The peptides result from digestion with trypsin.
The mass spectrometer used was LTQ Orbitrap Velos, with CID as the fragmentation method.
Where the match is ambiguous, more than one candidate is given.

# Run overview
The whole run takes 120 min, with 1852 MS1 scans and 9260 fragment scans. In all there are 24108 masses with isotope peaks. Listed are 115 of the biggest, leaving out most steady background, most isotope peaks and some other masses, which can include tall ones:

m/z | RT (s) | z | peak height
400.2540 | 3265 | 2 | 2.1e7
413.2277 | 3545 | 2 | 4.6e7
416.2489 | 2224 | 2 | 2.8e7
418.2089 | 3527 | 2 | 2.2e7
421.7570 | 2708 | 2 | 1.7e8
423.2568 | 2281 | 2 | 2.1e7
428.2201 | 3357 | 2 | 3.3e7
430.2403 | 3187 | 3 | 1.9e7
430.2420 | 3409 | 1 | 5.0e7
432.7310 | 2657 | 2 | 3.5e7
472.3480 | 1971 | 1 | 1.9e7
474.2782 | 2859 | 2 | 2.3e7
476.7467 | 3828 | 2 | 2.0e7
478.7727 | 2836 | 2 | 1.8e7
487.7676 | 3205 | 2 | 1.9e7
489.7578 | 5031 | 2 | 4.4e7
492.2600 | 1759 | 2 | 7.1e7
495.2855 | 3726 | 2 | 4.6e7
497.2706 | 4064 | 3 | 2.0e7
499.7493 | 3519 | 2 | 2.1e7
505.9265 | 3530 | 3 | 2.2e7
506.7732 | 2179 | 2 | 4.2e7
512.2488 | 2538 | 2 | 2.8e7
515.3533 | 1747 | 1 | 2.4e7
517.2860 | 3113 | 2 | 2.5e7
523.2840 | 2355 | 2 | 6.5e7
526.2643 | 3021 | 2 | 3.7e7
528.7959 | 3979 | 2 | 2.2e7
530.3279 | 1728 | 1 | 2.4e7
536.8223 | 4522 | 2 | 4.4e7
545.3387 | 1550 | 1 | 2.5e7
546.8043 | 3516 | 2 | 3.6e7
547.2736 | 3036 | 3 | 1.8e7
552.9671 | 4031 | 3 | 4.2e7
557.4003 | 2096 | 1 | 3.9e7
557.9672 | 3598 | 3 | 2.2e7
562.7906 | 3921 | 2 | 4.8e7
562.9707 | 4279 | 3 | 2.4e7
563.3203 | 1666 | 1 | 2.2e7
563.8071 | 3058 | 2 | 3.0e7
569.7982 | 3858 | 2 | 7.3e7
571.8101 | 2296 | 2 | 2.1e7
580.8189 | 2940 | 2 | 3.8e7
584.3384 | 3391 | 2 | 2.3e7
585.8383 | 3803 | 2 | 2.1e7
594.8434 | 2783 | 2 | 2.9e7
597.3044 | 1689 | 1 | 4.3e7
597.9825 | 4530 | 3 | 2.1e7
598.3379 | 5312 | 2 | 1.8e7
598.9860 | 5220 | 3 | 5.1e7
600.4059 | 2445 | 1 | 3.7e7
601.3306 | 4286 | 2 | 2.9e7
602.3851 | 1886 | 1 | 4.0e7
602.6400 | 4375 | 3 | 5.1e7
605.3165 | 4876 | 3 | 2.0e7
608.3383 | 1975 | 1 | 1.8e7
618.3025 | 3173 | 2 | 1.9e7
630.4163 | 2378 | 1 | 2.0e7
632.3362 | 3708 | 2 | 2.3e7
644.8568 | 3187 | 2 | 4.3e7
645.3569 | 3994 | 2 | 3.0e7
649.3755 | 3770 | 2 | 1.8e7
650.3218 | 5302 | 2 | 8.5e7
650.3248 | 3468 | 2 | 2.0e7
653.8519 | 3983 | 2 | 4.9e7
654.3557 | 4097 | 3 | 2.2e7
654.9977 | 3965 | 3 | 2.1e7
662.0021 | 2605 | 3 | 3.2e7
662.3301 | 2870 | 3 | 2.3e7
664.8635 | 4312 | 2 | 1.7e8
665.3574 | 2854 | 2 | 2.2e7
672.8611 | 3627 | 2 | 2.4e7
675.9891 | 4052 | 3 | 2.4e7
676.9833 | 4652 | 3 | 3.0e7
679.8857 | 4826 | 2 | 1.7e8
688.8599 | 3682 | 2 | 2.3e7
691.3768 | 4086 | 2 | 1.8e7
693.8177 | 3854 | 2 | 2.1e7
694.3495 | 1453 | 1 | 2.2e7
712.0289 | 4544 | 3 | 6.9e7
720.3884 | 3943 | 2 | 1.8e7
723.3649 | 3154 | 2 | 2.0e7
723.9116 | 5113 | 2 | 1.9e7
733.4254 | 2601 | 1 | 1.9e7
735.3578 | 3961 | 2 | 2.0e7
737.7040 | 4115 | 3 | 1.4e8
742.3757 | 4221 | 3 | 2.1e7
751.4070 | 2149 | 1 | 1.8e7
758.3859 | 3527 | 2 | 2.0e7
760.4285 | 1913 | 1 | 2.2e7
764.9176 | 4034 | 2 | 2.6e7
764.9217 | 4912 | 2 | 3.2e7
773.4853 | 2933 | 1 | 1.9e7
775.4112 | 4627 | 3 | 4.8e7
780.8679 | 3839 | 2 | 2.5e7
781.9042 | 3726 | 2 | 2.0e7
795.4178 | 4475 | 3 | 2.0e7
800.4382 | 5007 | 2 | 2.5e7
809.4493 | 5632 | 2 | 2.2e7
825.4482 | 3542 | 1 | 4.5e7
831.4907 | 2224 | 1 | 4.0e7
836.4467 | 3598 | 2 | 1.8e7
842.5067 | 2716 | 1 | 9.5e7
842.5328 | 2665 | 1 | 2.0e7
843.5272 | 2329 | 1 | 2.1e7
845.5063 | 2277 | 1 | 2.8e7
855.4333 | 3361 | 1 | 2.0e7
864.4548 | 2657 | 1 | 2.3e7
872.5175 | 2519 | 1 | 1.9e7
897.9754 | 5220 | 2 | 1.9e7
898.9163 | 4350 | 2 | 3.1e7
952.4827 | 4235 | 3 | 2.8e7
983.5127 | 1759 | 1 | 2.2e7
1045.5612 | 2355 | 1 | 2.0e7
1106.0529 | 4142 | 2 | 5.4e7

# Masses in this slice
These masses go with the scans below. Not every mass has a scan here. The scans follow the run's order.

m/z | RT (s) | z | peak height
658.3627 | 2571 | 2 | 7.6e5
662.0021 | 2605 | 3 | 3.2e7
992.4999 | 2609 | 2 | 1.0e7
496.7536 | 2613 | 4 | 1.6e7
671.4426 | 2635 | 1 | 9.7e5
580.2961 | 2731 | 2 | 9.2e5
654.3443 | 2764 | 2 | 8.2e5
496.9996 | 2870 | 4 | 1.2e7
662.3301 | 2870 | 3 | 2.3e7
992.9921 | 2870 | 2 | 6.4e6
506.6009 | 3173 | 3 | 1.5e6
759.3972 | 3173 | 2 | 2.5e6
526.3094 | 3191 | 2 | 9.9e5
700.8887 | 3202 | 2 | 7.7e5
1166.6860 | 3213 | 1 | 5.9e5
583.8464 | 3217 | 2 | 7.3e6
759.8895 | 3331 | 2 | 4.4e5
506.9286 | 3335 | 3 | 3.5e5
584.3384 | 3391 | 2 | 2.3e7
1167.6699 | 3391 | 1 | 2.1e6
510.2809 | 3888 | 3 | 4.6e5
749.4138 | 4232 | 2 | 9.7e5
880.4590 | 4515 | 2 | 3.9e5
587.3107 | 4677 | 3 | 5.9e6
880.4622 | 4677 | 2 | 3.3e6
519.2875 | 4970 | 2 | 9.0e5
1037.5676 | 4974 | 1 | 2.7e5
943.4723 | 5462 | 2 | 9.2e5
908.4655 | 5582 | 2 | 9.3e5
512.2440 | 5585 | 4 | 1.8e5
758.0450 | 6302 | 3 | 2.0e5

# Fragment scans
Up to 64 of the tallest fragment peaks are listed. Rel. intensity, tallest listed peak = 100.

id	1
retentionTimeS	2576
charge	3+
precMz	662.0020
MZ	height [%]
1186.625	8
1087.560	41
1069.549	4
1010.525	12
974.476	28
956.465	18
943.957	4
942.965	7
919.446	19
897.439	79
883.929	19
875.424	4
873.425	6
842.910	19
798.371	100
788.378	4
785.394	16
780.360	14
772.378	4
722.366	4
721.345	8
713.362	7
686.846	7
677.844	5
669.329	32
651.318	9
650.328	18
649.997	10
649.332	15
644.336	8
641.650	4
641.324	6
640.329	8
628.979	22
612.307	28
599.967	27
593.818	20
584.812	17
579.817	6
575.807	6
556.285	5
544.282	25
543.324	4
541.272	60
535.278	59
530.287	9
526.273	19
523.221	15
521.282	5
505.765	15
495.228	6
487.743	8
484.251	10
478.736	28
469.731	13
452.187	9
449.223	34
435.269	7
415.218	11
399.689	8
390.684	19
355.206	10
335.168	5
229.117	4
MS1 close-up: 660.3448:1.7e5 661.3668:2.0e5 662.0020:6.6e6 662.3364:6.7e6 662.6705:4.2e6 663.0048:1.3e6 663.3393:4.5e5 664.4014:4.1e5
Peak identities:
355.206 → y3 +HAK
484.251 → y4 +E
541.272 → y5 +G
612.307 → y6 +A
669.329 → y7 +G
335.168 → y7++
798.371 → y8 +E
399.689 → y8++
897.439 → y9 +V
449.223 → y9++
1010.525 → y10 +I
505.765 → y10++
556.285 → y11++ +T
721.345 → y14++ +DNT
785.394 → y15++ +K
842.910 → y16++ +D
599.967 → y17+++ +I
942.965 → y18++ +S
628.979 → y18+++
415.218 → b4
772.378 → b7 +KDN
873.425 → b8 +T
974.476 → b9 +T
487.743 → b9++
1087.560 → b10 +I
544.282 → b10++
1186.625 → b11 +V
593.818 → b11++
686.846 → b13++ +EG
722.366 → b14++ +A
883.929 → b17++ +GEH
919.446 → b18++ +A
651.318 → y7-H2O
780.360 → y8-H2O
390.684 → y8-H2O++
640.329 → b6-H2O
956.465 → b9-H2O
478.736 → b9-H2O++
1069.549 → b10-H2O
535.278 → b10-H2O++
584.812 → b11-H2O++
649.332 → b12-H2O++
677.844 → b13-H2O++
713.362 → b14-H2O++
229.117 → internal-ID
Peptide candidates: {"VSIDKDNTTIVEGAGEHAK": "99%"}

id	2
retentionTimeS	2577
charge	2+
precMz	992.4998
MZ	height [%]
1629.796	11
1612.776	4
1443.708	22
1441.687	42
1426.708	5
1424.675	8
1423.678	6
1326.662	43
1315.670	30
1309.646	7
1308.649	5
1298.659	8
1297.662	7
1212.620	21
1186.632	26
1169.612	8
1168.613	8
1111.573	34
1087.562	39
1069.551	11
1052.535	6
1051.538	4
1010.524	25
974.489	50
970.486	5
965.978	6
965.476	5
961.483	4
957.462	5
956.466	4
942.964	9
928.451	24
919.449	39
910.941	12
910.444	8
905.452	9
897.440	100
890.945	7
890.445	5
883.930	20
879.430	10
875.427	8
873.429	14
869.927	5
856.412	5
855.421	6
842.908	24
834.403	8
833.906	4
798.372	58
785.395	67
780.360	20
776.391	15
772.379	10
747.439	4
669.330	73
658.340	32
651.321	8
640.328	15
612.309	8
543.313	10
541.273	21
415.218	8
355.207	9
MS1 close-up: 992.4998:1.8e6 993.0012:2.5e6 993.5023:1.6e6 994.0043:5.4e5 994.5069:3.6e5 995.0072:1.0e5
Same neutral mass as scan 1, at another charge and at about the same time. Shared peaks include scan 1's y6, y7, y8, y9, y10, y15++, y16++ and y18++.
Peak identities:
355.207 → y3 +HAK
541.273 → y5 +GE
612.309 → y6 +A
669.330 → y7 +G
798.372 → y8 +E
897.440 → y9 +V
1010.524 → y10 +I
1111.573 → y11 +T
1212.620 → y12 +T
1326.662 → y13 +N
1441.687 → y14 +D
785.395 → y15++ +K
842.908 → y16++ +D
942.964 → y18++ +SI
415.218 → b4
543.313 → b5 +K
658.340 → b6 +D
772.379 → b7 +N
873.429 → b8 +T
1087.562 → b10 +TI
1186.632 → b11 +V
1315.670 → b12 +E
1629.796 → b16
883.930 → b17++ +H
919.449 → b18++ +A
651.321 → y7-H2O
780.360 → y8-H2O
879.430 → y9-H2O
1308.649 → y13-H2O
1309.646 → y13-NH3
1423.678 → y14-H2O
776.391 → y15-H2O++
833.906 → y16-H2O++
834.403 → y16-NH3++
890.445 → y17-H2O++
890.945 → y17-NH3++
640.328 → b6-H2O
855.421 → b8-H2O
956.466 → b9-H2O
1069.551 → b10-H2O
1168.613 → b11-H2O
1169.612 → b11-NH3
1297.662 → b12-H2O
1426.708 → b14-NH3
1612.776 → b16-NH3
910.444 → b18-H2O++
910.941 → b18-NH3++
1298.659 → b12-H2O M+1
1424.675 → y14-H2O M+1
Peptide candidates: {"VSIDKDNTTIVEGAGEHAK": "99%"}

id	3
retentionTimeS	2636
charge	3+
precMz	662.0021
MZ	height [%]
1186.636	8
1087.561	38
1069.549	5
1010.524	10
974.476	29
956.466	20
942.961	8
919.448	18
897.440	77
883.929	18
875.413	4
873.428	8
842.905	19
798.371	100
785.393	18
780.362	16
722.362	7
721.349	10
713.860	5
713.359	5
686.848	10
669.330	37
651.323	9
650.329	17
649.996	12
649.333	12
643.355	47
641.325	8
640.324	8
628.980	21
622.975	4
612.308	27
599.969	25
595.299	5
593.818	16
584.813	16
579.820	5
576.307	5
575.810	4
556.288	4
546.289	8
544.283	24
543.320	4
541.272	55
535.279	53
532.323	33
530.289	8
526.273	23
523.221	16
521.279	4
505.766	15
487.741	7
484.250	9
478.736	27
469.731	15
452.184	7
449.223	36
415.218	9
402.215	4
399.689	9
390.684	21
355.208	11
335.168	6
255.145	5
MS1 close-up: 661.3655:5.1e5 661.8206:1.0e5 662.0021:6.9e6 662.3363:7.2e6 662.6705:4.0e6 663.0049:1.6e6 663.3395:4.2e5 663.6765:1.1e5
The same precursor as scan 1. Recurring here: that scan's y10++, y11++, y14++, y15++, y16++, y17+++, y18++ and y18+++.
Peak identities:
355.208 → y3 +HAK
484.250 → y4 +E
541.272 → y5 +G
612.308 → y6 +A
669.330 → y7 +G
335.168 → y7++
798.371 → y8 +E
399.689 → y8++
897.440 → y9 +V
449.223 → y9++
1010.524 → y10 +I
505.766 → y10++
556.288 → y11++ +T
721.349 → y14++ +DNT
785.393 → y15++ +K
842.905 → y16++ +D
599.969 → y17+++ +I
942.961 → y18++ +S
628.980 → y18+++
415.218 → b4
873.428 → b8
974.476 → b9 +T
487.741 → b9++
1087.561 → b10 +I
544.283 → b10++
1186.636 → b11 +V
593.818 → b11++
686.848 → b13++ +EG
722.362 → b14++ +A
883.929 → b17++ +GEH
919.448 → b18++ +A
651.323 → y7-H2O
780.362 → y8-H2O
390.684 → y8-H2O++
640.324 → b6-H2O
956.466 → b9-H2O
478.736 → b9-H2O++
1069.549 → b10-H2O
535.279 → b10-H2O++
584.813 → b11-H2O++
649.333 → b12-H2O++
713.359 → b14-H2O++
713.860 → b14-NH3++
875.413 → b17-NH3++
Peptide candidates: {"VSIDKDNTTIVEGAGEHAK": "99%"}

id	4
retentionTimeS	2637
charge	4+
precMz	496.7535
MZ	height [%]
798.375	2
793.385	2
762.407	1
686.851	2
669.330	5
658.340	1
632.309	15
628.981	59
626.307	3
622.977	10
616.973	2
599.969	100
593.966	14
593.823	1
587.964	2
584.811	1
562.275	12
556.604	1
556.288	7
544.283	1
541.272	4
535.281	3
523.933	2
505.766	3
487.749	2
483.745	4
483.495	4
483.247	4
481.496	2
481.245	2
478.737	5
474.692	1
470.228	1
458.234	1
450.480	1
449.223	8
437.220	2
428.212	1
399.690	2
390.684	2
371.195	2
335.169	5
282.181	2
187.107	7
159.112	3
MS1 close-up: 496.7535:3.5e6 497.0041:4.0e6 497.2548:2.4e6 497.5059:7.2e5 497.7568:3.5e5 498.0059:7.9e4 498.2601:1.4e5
The same neutral mass as scan 2, at another charge. Recurring here: that scan's b6, y5, y7 and y8.
Peak identities:
541.272 → y5
669.330 → y7 +GA
335.169 → y7++
798.375 → y8 +E
399.690 → y8++
449.223 → y9++ +V
505.766 → y10++ +I
556.288 → y11++ +T
371.195 → y11+++
523.933 → y15+++
562.275 → y16+++ +D
599.969 → y17+++ +I
628.981 → y18+++ +S
187.107 → b2 +VS
658.340 → b6
437.220 → b8++ +NT
544.283 → b10++ +TI
593.823 → b11++ +V
686.851 → b13++ +EG
390.684 → y8-H2O++
282.181 → b3-H2O
428.212 → b8-H2O++
478.737 → b9-H2O++
535.281 → b10-H2O++
584.811 → b11-H2O++
159.112 → a2
Peptide candidates: {"VSIDKDNTTIVEGAGEHAK": "99%"}

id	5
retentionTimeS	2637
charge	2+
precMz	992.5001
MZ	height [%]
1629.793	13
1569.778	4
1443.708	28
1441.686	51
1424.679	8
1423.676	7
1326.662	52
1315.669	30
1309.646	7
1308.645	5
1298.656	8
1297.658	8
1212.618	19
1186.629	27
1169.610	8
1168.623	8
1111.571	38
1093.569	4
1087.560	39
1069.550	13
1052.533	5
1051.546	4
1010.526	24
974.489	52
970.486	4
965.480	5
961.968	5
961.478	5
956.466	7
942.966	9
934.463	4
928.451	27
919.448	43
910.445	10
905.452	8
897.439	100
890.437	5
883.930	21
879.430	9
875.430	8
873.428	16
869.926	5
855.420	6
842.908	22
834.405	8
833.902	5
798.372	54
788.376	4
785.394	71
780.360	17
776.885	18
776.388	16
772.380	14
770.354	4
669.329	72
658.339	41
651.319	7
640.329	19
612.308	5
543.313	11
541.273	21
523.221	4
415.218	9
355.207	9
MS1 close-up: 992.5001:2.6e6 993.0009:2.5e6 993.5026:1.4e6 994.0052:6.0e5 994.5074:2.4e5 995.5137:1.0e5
Same precursor as scan 2. Shared peaks include scan 2's y10, y11, y12, y13, y14, y15++, y16++ and y18++.
Peak identities:
355.207 → y3 +HAK
541.273 → y5 +GE
612.308 → y6 +A
669.329 → y7 +G
798.372 → y8 +E
897.439 → y9 +V
1010.526 → y10 +I
1111.571 → y11 +T
1212.618 → y12 +T
1326.662 → y13 +N
1441.686 → y14 +D
1569.778 → y15 +K
785.394 → y15++
842.908 → y16++ +D
942.966 → y18++ +SI
415.218 → b4
543.313 → b5 +K
658.339 → b6 +D
772.380 → b7 +N
873.428 → b8 +T
1087.560 → b10 +TI
1186.629 → b11 +V
1315.669 → b12 +E
1629.793 → b16
883.930 → b17++ +H
919.448 → b18++ +A
651.319 → y7-H2O
780.360 → y8-H2O
879.430 → y9-H2O
1093.569 → y11-H2O
1308.645 → y13-H2O
1309.646 → y13-NH3
1423.676 → y14-H2O
776.388 → y15-H2O++
776.885 → y15-NH3++
833.902 → y16-H2O++
890.437 → y17-H2O++
640.329 → b6-H2O
855.420 → b8-H2O
956.466 → b9-H2O
1069.550 → b10-H2O
1168.623 → b11-H2O
1169.610 → b11-NH3
1297.658 → b12-H2O
910.445 → b18-H2O++
834.405 → y16-H2O++ M+1
1298.656 → b12-H2O M+1
1424.679 → y14-H2O M+1
Peptide candidates: {"VSIDKDNTTIVEGAGEHAK": "99%"}

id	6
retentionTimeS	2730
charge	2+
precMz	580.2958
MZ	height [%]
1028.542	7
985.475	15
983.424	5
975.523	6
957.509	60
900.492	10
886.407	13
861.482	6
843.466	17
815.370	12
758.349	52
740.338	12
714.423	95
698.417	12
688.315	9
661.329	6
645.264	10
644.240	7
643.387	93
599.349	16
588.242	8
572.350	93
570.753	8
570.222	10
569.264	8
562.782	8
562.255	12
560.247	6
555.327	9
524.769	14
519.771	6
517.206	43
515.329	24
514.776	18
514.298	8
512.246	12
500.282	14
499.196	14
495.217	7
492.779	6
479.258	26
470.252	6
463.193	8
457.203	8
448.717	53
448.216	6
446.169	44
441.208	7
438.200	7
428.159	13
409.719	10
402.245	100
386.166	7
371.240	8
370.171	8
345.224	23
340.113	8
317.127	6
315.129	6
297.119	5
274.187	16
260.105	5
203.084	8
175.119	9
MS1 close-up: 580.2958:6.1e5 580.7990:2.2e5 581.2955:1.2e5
Peak identities:
175.119 → y1 +R
274.187 → y2 +V
345.224 → y3 +A
402.245 → y4 +G
515.329 → y5 +L
572.350 → y6 +G
643.387 → y7 +A
714.423 → y8 +A
843.466 → y9 +E
900.492 → y10 +G
957.509 → y11 +G
479.258 → y11++
1028.542 → y12 +A
514.776 → y12++
203.084 → b2 +MA
260.105 → b3 +G
317.127 → b4 +G
446.169 → b5 +E
517.206 → b6 +A
588.242 → b7 +A
645.264 → b8 +G
758.349 → b9 +L
815.370 → b10 +G
886.407 → b11 +A
985.475 → b12 +V
555.327 → y6-NH3
470.252 → y11-H2O++
428.159 → b5-H2O
499.196 → b6-H2O
740.338 → b9-H2O
560.247 → a7
315.129 → internal-AGGE
Peptide candidates: {"MAGGEAAGLGAVR": "99%"}

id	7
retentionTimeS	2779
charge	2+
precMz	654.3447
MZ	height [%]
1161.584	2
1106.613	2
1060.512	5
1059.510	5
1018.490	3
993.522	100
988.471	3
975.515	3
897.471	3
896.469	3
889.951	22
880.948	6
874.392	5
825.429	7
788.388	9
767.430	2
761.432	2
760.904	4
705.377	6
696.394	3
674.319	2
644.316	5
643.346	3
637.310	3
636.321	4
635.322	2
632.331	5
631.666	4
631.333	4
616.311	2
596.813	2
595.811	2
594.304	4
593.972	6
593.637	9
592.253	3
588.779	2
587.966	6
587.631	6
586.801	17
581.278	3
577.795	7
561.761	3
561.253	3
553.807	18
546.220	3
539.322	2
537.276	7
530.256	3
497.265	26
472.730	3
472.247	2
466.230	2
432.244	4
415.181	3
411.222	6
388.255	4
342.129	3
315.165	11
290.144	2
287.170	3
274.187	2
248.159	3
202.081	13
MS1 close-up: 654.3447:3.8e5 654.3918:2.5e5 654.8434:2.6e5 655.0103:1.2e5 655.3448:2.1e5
Peak identities:
248.159 → y2 +TK
411.222 → y3 +Y
539.322 → y4 +K
767.430 → y6 +DL
896.469 → y7 +E
993.522 → y8 +P
497.265 → y8++
1106.613 → y9 +I
553.807 → y9++
202.081 → b2 +SN
315.165 → b3 +I
897.471 → b8
1060.512 → b9 +Y
1161.584 → b10 +T
975.515 → y8-H2O
287.170 → a3
342.129 → internal-PED
Peptide candidates: {"SNIPEDLKYTK": "99%"}

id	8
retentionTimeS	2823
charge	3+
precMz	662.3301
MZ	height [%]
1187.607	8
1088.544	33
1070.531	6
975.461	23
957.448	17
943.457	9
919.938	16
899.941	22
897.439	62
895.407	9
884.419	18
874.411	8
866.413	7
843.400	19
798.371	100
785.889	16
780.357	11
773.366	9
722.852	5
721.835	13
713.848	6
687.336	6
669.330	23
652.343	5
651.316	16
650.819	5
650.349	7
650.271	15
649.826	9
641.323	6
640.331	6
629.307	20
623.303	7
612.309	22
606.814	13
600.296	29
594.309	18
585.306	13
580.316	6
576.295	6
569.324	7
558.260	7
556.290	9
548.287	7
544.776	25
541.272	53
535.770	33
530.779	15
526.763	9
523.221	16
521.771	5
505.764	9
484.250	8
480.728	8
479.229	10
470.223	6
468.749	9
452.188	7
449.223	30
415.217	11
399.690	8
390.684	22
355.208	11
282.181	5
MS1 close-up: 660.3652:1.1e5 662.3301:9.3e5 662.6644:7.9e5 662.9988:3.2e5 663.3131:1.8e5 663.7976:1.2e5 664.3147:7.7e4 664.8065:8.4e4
Compared with scan 5, this peptide measures about 0.98 Da heavier. Recurring here: that scan's b4, y3, y5, y6, y7, y8 and y9. Shifted by that mass, divided by the ion's charge: scan 5's b7 to 773.366, b8 to 874.411, b10 to 1088.544, b11 to 1187.607, b17++ to 884.419.
Peak identities:
355.208 → y3 +HAK
484.250 → y4 +E
541.272 → y5 +G
612.309 → y6 +A
669.330 → y7 +G
798.371 → y8 +E
399.690 → y8++
897.439 → y9 +V
449.223 → y9++
505.764 → y10++ +I
556.290 → y11++ +T
606.814 → y12++ +T
721.835 → y14++ +DN[+0.9840]
785.889 → y15++ +K
843.400 → y16++ +D
899.941 → y17++ +I
600.296 → y17+++
943.457 → y18++ +S
629.307 → y18+++
415.217 → b4
773.366 → b7 +KDN[+0.9840]
874.411 → b8 +T
975.461 → b9 +T
1088.544 → b10 +I
544.776 → b10++
1187.607 → b11 +V
594.309 → b11++
687.336 → b13++ +EG
884.419 → b17++
919.938 → b18++ +A
651.316 → y7-H2O
780.357 → y8-H2O
390.684 → y8-H2O++
282.181 → b3-H2O
640.331 → b6-H2O
957.448 → b9-H2O
479.229 → b9-H2O++
1070.531 → b10-H2O
535.770 → b10-H2O++
585.306 → b11-H2O++
649.826 → b12-H2O++
713.848 → b14-H2O++
Peptide candidates: {"VSIDKDN[+0.9840]TTIVEGAGEHAK": "99%"}

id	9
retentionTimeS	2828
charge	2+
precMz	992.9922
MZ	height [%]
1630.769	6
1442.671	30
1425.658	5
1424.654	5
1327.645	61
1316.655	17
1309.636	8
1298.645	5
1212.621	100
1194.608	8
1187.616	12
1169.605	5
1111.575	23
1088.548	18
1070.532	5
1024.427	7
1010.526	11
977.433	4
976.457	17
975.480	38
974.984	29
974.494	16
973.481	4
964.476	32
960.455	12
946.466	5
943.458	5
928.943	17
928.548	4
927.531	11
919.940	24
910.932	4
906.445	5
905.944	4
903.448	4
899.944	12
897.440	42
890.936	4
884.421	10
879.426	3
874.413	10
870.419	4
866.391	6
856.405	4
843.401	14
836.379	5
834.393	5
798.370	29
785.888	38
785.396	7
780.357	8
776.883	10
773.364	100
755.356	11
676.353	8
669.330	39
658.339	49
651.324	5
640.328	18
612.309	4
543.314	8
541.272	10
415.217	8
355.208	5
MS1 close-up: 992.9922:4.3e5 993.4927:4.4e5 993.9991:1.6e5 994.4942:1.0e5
Same neutral mass as scan 8, in a different charge state and at about the same time. Recurring here: that scan's y6, y7, y8, y9, y15++, y16++, y17++ and y18++.
Peak identities:
355.208 → y3 +HAK
541.272 → y5 +GE
612.309 → y6 +A
669.330 → y7 +G
798.370 → y8 +E
897.440 → y9 +V
1010.526 → y10 +I
1111.575 → y11 +T
1212.621 → y12 +T
1327.645 → y13 +N[+0.9840]
1442.671 → y14 +D
785.888 → y15++ +K
843.401 → y16++ +D
899.944 → y17++ +I
943.458 → y18++ +S
415.217 → b4
543.314 → b5 +K
658.339 → b6 +D
773.364 → b7 +N[+0.9840]
874.413 → b8 +T
1088.548 → b10 +TI
1187.616 → b11 +V
1316.655 → b12 +E
1630.769 → b16
884.421 → b17++ +H
919.940 → b18++ +A
651.324 → y7-H2O
780.357 → y8-H2O
879.426 → y9-H2O
1194.608 → y12-H2O
1309.636 → y13-H2O
1424.654 → y14-H2O
1425.658 → y14-NH3
776.883 → y15-H2O++
834.393 → y16-H2O++
890.936 → y17-H2O++
640.328 → b6-H2O
755.356 → b7-H2O
856.405 → b8-H2O
1070.532 → b10-H2O
1169.605 → b11-H2O
1298.645 → b12-H2O
910.932 → b18-H2O++
Peptide candidates: {"VSIDKDN[+0.9840]TTIVEGAGEHAK": "99%"}

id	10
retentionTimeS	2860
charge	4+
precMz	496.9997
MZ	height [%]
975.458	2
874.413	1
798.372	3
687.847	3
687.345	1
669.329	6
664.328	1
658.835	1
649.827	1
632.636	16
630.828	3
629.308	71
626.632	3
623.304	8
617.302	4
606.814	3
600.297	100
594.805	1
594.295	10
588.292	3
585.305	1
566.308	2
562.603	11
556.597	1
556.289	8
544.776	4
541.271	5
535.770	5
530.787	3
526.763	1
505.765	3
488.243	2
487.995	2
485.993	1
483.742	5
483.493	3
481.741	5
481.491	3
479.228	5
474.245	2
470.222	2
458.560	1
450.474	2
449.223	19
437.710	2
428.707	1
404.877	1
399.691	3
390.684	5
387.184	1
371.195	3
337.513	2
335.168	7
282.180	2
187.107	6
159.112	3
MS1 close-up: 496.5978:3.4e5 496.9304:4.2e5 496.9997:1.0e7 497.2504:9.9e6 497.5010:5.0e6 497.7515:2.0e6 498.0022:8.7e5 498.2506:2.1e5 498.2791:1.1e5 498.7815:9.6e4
The same neutral mass as scan 9, at another charge. Recurring here: that scan's b8, y5, y7 and y8.
Peak identities:
541.271 → y5
669.329 → y7 +GA
335.168 → y7++
798.372 → y8 +E
399.691 → y8++
449.223 → y9++ +V
505.765 → y10++ +I
337.513 → y10+++
556.289 → y11++ +T
371.195 → y11+++
606.814 → y12++ +T
404.877 → y12+++
664.328 → y13++ +N[+0.9840]
562.603 → y16+++ +DKD
600.297 → y17+++ +I
450.474 → y17++++
629.308 → y18+++ +S
187.107 → b2 +VS
387.184 → b7++
874.413 → b8 +T
437.710 → b8++
975.458 → b9 +T
544.776 → b10++ +I
658.835 → b12++ +VE
687.345 → b13++ +G
594.295 → y6-H2O
390.684 → y8-H2O++
282.180 → b3-H2O
428.707 → b8-H2O++
479.228 → b9-H2O++
535.770 → b10-H2O++
585.305 → b11-H2O++
649.827 → b12-H2O++
159.112 → a2
Peptide candidates: {"VSIDKDN[+0.9840]TTIVEGAGEHAK": "98%"}

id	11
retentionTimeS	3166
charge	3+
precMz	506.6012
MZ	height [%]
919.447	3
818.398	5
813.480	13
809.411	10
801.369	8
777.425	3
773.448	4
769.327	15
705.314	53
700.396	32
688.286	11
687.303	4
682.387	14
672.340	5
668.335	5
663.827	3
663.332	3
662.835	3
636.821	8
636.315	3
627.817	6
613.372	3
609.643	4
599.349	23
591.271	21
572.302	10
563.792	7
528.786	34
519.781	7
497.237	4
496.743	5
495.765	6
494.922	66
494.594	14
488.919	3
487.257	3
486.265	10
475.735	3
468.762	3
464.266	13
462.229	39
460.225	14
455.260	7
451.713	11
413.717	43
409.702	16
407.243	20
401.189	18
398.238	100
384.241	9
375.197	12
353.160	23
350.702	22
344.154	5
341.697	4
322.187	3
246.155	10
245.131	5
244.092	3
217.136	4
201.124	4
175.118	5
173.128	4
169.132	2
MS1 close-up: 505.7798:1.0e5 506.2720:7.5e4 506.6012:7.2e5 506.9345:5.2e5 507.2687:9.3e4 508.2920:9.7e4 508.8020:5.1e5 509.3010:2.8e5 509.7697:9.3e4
Peak identities:
175.118 → y1 +R
246.155 → y2 +A
375.197 → y3 +E
462.229 → y4 +S
591.271 → y5 +E
705.314 → y6 +N
353.160 → y6++
818.398 → y7 +I
409.702 → y7++
919.447 → y8 +T
460.225 → y8++
486.265 → b4
599.349 → b5 +L
700.396 → b6 +T
350.702 → b6++
813.480 → b7 +I
407.243 → b7++
464.266 → b8++ +N
528.786 → b9++ +E
572.302 → b10++ +S
636.821 → b11++ +E
672.340 → b12++ +A
687.303 → y6-H2O
688.286 → y6-NH3
344.154 → y6-H2O++
801.369 → y7-NH3
401.189 → y7-NH3++
451.713 → y8-NH3++
682.387 → b6-H2O
341.697 → b6-H2O++
398.238 → b7-H2O++
455.260 → b8-H2O++
519.781 → b9-H2O++
563.792 → b10-NH3++
627.817 → b11-H2O++
663.332 → b12-H2O++
663.827 → b12-NH3++
244.092 → internal-NE
Peptide candidates: {"RTDLLTINESEAR": "99%"}

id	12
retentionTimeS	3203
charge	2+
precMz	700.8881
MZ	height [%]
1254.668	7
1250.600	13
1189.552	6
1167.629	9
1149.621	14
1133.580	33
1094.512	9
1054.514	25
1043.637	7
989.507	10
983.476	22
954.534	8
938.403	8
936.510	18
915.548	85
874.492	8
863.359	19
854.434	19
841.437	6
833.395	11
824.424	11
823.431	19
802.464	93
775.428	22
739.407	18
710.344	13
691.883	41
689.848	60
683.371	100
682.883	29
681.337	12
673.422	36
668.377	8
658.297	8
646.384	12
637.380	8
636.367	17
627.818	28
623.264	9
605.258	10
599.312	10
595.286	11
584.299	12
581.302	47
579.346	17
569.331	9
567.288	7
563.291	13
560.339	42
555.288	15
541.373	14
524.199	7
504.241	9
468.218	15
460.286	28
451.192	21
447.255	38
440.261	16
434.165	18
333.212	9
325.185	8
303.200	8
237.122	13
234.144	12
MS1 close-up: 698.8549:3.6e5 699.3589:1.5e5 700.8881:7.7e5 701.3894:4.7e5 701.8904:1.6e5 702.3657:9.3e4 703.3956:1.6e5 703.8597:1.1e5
Peak identities:
234.144 → y2 +SK
333.212 → y3 +V
447.255 → y4 +N
560.339 → y5 +L
673.422 → y6 +I
802.464 → y7 +E
915.548 → y8 +I
1043.637 → y9 +K
579.346 → y10++ +N
636.367 → y11++ +N
599.312 → b5
841.437 → b7 +EI
1167.629 → b10 +LNV
1254.668 → b11 +S
468.218 → b4-H2O
581.302 → b5-H2O
710.344 → b6-H2O
823.431 → b7-H2O
936.510 → b8-H2O
1149.621 → b10-H2O
691.883 → precursor-H2O++
Peptide candidates: {"ENNKIEILNVSK": "99%"}

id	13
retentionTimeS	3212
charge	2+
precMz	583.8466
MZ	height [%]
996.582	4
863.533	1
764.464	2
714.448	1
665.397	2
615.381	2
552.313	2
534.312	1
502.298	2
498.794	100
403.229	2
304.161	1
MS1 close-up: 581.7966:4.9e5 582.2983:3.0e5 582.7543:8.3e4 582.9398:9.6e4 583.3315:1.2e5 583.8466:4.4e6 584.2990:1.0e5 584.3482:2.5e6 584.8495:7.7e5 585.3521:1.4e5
Peak identities:
304.161 → y2 +ER
403.229 → y3 +V
502.298 → y4 +V
615.381 → y5 +L
714.448 → y6 +V
996.582 → y9 +PGQ
498.794 → y9++
534.312 → y10++ +A
552.313 → b6
665.397 → b7 +L
764.464 → b8 +V
863.533 → b9 +V
Peptide candidates: {"VAPGQVLVVER": "99%"}

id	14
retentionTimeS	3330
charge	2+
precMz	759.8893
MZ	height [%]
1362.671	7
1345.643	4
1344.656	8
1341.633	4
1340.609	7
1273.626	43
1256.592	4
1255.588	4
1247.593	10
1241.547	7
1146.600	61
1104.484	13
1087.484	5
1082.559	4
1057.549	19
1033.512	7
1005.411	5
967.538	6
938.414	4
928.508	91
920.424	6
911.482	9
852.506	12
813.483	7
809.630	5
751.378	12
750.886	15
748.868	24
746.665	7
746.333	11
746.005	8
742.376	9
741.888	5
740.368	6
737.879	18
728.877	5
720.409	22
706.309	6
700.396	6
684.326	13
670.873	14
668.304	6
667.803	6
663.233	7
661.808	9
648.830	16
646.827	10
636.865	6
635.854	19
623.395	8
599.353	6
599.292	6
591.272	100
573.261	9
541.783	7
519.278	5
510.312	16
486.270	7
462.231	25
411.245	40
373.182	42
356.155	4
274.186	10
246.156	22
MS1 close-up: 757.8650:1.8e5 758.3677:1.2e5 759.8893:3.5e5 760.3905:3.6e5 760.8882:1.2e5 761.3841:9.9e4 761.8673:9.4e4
Against scan 11, this peptide measures about 0.98 Da heavier. Shared peaks include that scan's b4, b5, b6, b7, y2, y4 and y5. Moved by the same mass: scan 11's y8 to 920.424.
Peak identities:
246.156 → y2 +AR
462.231 → y4 +SE
591.272 → y5 +E
920.424 → y8 +TIN[+0.9840]
1033.512 → y9 +L
1146.600 → y10 +L
1362.671 → y12 +TD
373.182 → b3 +RTD
486.270 → b4 +L
599.353 → b5 +L
700.396 → b6 +T
813.483 → b7 +I
928.508 → b8 +N[+0.9840]
1057.549 → b9 +E
1273.626 → b11 +SE
1344.656 → b12 +A
573.261 → y5-H2O
1345.643 → y12-NH3
356.155 → b3-NH3
911.482 → b8-NH3
1256.592 → b11-NH3
750.886 → precursor-H2O++
751.378 → precursor-NH3++
Peptide candidates: {"RTDLLTIN[+0.9840]ESEAR": "99%"}

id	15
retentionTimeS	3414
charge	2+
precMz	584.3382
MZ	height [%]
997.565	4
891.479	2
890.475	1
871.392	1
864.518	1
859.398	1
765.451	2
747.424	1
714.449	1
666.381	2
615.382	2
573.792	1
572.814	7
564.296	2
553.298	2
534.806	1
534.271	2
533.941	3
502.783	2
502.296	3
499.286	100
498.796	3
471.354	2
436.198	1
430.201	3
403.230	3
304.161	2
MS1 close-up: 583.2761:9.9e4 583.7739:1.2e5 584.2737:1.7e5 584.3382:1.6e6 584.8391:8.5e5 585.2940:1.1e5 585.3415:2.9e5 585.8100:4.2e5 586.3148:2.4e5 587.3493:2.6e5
Compared with scan 13, the neutral mass is about 0.98 Da heavier. Recurring here: scan 13's y2, y3, y4, y5 and y6. Moved by the same mass: scan 13's b6 to 553.298, b7 to 666.381, b8 to 765.451, b9 to 864.518, y9 to 997.565.
Peak identities:
304.161 → y2 +ER
403.230 → y3 +V
502.296 → y4 +V
615.382 → y5 +L
714.449 → y6 +V
997.565 → y9 +PGQ[+0.9840]
499.286 → y9++
534.806 → y10++ +A
553.298 → b6
666.381 → b7 +L
765.451 → b8 +V
864.518 → b9 +V
Peptide candidates: {"VAPGQ[+0.9840]VLVVER": "95%"}

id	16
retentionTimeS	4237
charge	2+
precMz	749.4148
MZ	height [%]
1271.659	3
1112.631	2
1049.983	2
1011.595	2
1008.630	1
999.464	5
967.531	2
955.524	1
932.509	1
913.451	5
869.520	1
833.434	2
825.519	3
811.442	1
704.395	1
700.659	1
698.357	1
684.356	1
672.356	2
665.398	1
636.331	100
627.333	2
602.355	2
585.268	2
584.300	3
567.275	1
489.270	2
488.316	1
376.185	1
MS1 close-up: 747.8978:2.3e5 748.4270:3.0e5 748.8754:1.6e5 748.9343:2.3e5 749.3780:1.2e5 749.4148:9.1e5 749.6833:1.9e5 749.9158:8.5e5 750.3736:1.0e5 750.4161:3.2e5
Peak identities:
488.316 → y4
704.395 → y6 +SE
833.434 → y7 +E
932.509 → y8 +V
1271.659 → y13
636.331 → y13++
665.398 → b8
627.333 → y13-H2O++
684.356 → y14-NH3++
Peptide candidates: {"ILPGGGAVESELSLR": "90%"}

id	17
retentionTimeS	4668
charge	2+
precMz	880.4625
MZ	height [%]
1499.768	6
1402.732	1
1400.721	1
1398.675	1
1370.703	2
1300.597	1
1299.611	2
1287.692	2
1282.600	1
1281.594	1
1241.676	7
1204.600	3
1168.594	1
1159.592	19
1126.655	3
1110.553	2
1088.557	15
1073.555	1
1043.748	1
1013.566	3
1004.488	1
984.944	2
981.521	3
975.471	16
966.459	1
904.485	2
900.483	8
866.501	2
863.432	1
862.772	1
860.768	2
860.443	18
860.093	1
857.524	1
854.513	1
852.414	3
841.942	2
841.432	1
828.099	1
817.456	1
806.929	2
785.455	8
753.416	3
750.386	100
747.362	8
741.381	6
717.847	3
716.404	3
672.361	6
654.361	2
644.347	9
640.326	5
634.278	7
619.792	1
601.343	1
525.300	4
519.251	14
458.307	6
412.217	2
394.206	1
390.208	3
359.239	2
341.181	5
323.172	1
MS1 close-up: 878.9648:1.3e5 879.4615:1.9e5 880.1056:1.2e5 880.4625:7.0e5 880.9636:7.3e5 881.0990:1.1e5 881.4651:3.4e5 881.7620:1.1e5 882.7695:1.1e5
Peak identities:
390.208 → y4
519.251 → y5 +E
634.278 → y6 +D
747.362 → y7 +I
860.443 → y8 +I
975.471 → y9 +D
1088.557 → y10 +I
1159.592 → y11 +A
1287.692 → y12 +K
644.347 → y12++
1499.768 → y14 +PD
750.386 → y14++
806.929 → y15++ +L
785.455 → b7
900.483 → b8 +D
1013.566 → b9 +I
1126.655 → b10 +I
1241.676 → b11 +D
654.361 → b6-H2O
741.381 → b14-NH3++
341.181 → internal-PDK
412.217 → internal-PDKA
525.300 → internal-PDKAI
640.326 → internal-PDKAID
Peptide candidates: {"FLPDKAIDIIDEAGSR": "99%"}

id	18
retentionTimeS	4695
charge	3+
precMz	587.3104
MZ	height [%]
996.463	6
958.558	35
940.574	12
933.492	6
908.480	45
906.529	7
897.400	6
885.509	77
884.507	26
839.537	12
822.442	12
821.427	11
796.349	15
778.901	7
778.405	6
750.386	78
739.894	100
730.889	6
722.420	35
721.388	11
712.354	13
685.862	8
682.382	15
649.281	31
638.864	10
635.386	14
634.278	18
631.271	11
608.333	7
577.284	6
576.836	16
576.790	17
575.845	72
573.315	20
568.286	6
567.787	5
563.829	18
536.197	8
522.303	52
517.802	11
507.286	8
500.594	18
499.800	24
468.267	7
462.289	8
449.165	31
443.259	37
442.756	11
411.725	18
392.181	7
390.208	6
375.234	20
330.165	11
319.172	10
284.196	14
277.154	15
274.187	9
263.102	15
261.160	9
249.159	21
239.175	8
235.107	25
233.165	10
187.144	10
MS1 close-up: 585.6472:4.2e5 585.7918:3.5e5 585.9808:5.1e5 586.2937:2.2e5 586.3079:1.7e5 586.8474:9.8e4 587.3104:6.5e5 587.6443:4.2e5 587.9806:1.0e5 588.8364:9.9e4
The same neutral mass as scan 17, in a different charge state and at about the same time. The peaks in common include that scan's y4, y6 and y14++.
Peak identities:
319.172 → y3 +GSR
390.208 → y4 +A
634.278 → y6 +DE
750.386 → y14++
500.594 → y14+++
261.160 → b2 +FL
507.286 → b9++
563.829 → b10++ +I
685.862 → b12++ +DE
721.388 → b13++ +A
233.165 → a2
Peptide candidates: {"FLPDKAIDIIDEAGSR": "90%"}

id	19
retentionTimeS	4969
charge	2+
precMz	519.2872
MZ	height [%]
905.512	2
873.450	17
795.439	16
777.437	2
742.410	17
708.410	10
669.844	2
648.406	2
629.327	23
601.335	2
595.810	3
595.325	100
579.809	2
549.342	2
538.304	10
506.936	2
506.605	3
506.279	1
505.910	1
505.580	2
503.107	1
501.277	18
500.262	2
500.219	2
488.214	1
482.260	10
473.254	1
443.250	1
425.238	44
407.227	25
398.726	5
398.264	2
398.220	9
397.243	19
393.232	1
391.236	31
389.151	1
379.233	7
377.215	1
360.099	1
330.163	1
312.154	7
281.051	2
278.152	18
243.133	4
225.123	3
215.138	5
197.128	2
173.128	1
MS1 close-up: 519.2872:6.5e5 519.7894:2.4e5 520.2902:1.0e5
Peak identities:
278.152 → y2 +MK
391.236 → y3 +L
538.304 → y4 +F
595.325 → y5 +G
708.410 → y6 +I
795.439 → y7 +S
398.220 → y7++
243.133 → b2 +EL
330.163 → b3 +S
443.250 → b4 +I
777.437 → y7-H2O
225.123 → b2-H2O
312.154 → b3-H2O
425.238 → b4-H2O
482.260 → b5-H2O
629.327 → b6-H2O
742.410 → b7-H2O
873.450 → b8-H2O
215.138 → a2
Peptide candidates: {"ELSIGFLMK": "99%"}

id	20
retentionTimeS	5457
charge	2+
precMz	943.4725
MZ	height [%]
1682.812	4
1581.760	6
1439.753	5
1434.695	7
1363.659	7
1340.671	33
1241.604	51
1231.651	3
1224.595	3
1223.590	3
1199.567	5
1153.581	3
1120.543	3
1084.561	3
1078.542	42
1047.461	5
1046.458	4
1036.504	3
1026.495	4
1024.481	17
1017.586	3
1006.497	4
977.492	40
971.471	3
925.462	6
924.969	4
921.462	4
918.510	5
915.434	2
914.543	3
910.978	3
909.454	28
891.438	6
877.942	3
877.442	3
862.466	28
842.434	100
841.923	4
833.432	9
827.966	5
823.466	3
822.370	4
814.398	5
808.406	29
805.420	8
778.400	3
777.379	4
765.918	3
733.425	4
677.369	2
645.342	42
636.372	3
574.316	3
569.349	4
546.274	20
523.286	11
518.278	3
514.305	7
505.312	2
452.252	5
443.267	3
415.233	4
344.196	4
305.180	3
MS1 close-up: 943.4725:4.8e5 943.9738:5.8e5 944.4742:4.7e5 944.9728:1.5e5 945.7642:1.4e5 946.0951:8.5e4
Peak identities:
305.180 → y3 +TGK
452.252 → y4 +F
523.286 → y5 +A
636.372 → y6 +I
862.466 → y8 +PE
977.492 → y9 +D
1078.542 → y10 +T
1241.604 → y11 +Y
1340.671 → y12 +V
842.434 → y15++ +PFV
546.274 → b5
645.342 → b6 +V
808.406 → b7 +Y
909.454 → b8 +T
1024.481 → b9 +D
1363.659 → b12 +PEI
1434.695 → b13 +A
1581.760 → b14 +F
1682.812 → b15 +T
1223.590 → y11-H2O
833.432 → y15-H2O++
891.438 → b8-H2O
518.278 → a5
344.196 → internal-PFV
443.267 → internal-PFVV
1224.595 → y11-H2O M+1
Peptide candidates: {"AMPFVVYTDPEIAFTGK": "99%"}

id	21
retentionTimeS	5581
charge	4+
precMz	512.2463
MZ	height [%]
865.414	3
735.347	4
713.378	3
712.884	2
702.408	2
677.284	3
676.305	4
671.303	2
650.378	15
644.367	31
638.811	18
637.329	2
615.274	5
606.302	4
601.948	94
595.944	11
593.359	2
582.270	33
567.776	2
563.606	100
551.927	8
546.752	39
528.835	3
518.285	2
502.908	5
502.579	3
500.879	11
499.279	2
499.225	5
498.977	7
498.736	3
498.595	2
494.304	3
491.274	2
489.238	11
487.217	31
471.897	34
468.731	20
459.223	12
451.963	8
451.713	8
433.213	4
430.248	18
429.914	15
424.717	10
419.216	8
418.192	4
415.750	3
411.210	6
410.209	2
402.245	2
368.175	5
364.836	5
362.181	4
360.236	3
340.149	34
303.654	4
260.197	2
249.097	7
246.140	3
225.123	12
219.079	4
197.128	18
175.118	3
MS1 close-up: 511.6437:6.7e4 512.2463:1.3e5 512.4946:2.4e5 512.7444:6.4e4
Peak identities:
175.118 → y1 +R
360.236 → y3 +GK
491.274 → y4 +M
246.140 → y4++
606.302 → y5 +D
303.654 → y5++
735.347 → y6 +E
368.175 → y6++
424.717 → y7++ +L
489.238 → y8++ +E
546.752 → y9++ +D
364.836 → y9+++
582.270 → y10++ +A
638.811 → y11++ +I
471.897 → y12+++ +H
563.606 → y14+++ +FQ
601.948 → y15+++ +D
451.713 → y15++++
225.123 → b2-H2O
340.149 → b3-H2O
487.217 → b4-H2O
615.274 → b5-H2O
865.414 → b7-H2O
433.213 → b7-H2O++
468.731 → b8-H2O++
451.963 → y15++++ M+1
Peptide candidates: {"EIDFQHIADELEDMGKR": "99%"}

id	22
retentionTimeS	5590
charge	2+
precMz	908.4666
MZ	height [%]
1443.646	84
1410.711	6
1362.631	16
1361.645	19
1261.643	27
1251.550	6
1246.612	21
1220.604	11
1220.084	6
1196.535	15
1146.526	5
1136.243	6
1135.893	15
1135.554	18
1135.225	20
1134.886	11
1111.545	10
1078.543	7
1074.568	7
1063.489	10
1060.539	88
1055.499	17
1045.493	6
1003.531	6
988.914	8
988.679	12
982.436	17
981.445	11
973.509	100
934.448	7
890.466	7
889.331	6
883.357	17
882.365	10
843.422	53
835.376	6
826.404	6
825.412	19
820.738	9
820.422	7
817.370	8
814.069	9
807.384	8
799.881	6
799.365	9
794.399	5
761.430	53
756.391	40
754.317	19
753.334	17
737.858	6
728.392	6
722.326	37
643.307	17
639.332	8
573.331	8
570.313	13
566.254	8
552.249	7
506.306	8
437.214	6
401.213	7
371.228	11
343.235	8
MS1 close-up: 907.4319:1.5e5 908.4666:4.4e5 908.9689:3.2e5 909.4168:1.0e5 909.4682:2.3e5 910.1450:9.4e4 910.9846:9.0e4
Peak identities:
506.306 → y4
761.430 → y7 +PGT
973.509 → y9 +PD
1060.539 → y10 +S
1246.612 → y11 +W
1361.645 → y12 +D
737.858 → y13++ +I
794.399 → y14++ +I
570.313 → b5
756.391 → b6 +W
843.422 → b7 +S
1055.499 → b9 +PD
825.412 → b7-H2O
728.392 → a6
Peptide candidates: {"IDIIDWSPDPGTFIAR": "99%"}

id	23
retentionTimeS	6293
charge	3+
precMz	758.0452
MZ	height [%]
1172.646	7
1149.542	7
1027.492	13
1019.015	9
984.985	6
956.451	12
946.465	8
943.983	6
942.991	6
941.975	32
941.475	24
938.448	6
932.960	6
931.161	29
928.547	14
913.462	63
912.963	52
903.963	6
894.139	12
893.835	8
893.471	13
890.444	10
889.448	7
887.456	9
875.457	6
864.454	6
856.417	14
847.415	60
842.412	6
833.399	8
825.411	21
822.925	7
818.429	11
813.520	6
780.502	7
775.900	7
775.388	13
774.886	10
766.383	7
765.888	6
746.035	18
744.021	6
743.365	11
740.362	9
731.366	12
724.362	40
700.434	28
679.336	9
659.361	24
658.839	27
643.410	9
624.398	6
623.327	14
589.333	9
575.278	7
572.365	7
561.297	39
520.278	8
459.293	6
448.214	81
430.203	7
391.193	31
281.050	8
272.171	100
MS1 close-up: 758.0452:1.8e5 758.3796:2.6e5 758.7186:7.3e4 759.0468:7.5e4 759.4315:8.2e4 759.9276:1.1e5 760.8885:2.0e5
Peak identities:
391.193 → y3 +SER
448.214 → y4 +G
561.297 → y5 +L
724.362 → y6 +Y
825.411 → y7 +T
956.451 → y8 +M
1027.492 → y9 +A
842.412 → y16++
589.333 → b6
946.465 → b10
430.203 → y4-H2O
938.448 → y8-H2O
833.399 → y16-H2O++
890.444 → y17-NH3++
1019.015 → y20-NH3++
Peptide candidates: {"AFSGLLNDGASIVAMTYLGSER": "90%"}

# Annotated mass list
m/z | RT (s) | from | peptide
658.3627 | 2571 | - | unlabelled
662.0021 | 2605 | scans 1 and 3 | VSIDKDNTTIVEGAGEHAK
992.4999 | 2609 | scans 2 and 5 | VSIDKDNTTIVEGAGEHAK
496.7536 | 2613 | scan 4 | VSIDKDNTTIVEGAGEHAK
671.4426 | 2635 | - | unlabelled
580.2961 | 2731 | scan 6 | MAGGEAAGLGAVR
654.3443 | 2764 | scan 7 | SNIPEDLKYTK
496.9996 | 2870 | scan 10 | VSIDKDN[+0.9840]TTIVEGAGEHAK
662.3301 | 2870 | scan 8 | VSIDKDN[+0.9840]TTIVEGAGEHAK
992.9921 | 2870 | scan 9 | VSIDKDN[+0.9840]TTIVEGAGEHAK
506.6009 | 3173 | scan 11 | RTDLLTINESEAR
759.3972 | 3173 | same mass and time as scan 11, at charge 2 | RTDLLTINESEAR
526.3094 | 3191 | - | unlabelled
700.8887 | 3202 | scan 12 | ENNKIEILNVSK
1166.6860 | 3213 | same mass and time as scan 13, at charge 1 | VAPGQVLVVER
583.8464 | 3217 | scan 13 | VAPGQVLVVER
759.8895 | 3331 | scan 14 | RTDLLTIN[+0.9840]ESEAR
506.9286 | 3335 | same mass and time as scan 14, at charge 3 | RTDLLTIN[+0.9840]ESEAR
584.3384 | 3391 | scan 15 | VAPGQ[+0.9840]VLVVER
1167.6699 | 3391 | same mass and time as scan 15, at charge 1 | VAPGQ[+0.9840]VLVVER
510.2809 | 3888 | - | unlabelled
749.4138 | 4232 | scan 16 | ILPGGGAVESELSLR
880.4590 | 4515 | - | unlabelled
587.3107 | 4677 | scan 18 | FLPDKAIDIIDEAGSR
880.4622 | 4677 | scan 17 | FLPDKAIDIIDEAGSR
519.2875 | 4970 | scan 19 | ELSIGFLMK
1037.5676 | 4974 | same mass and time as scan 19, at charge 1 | ELSIGFLMK
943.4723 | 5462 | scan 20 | AMPFVVYTDPEIAFTGK
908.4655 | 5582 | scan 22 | IDIIDWSPDPGTFIAR
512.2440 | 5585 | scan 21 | EIDFQHIADELEDMGKR
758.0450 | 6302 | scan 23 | AFSGLLNDGASIVAMTYLGSER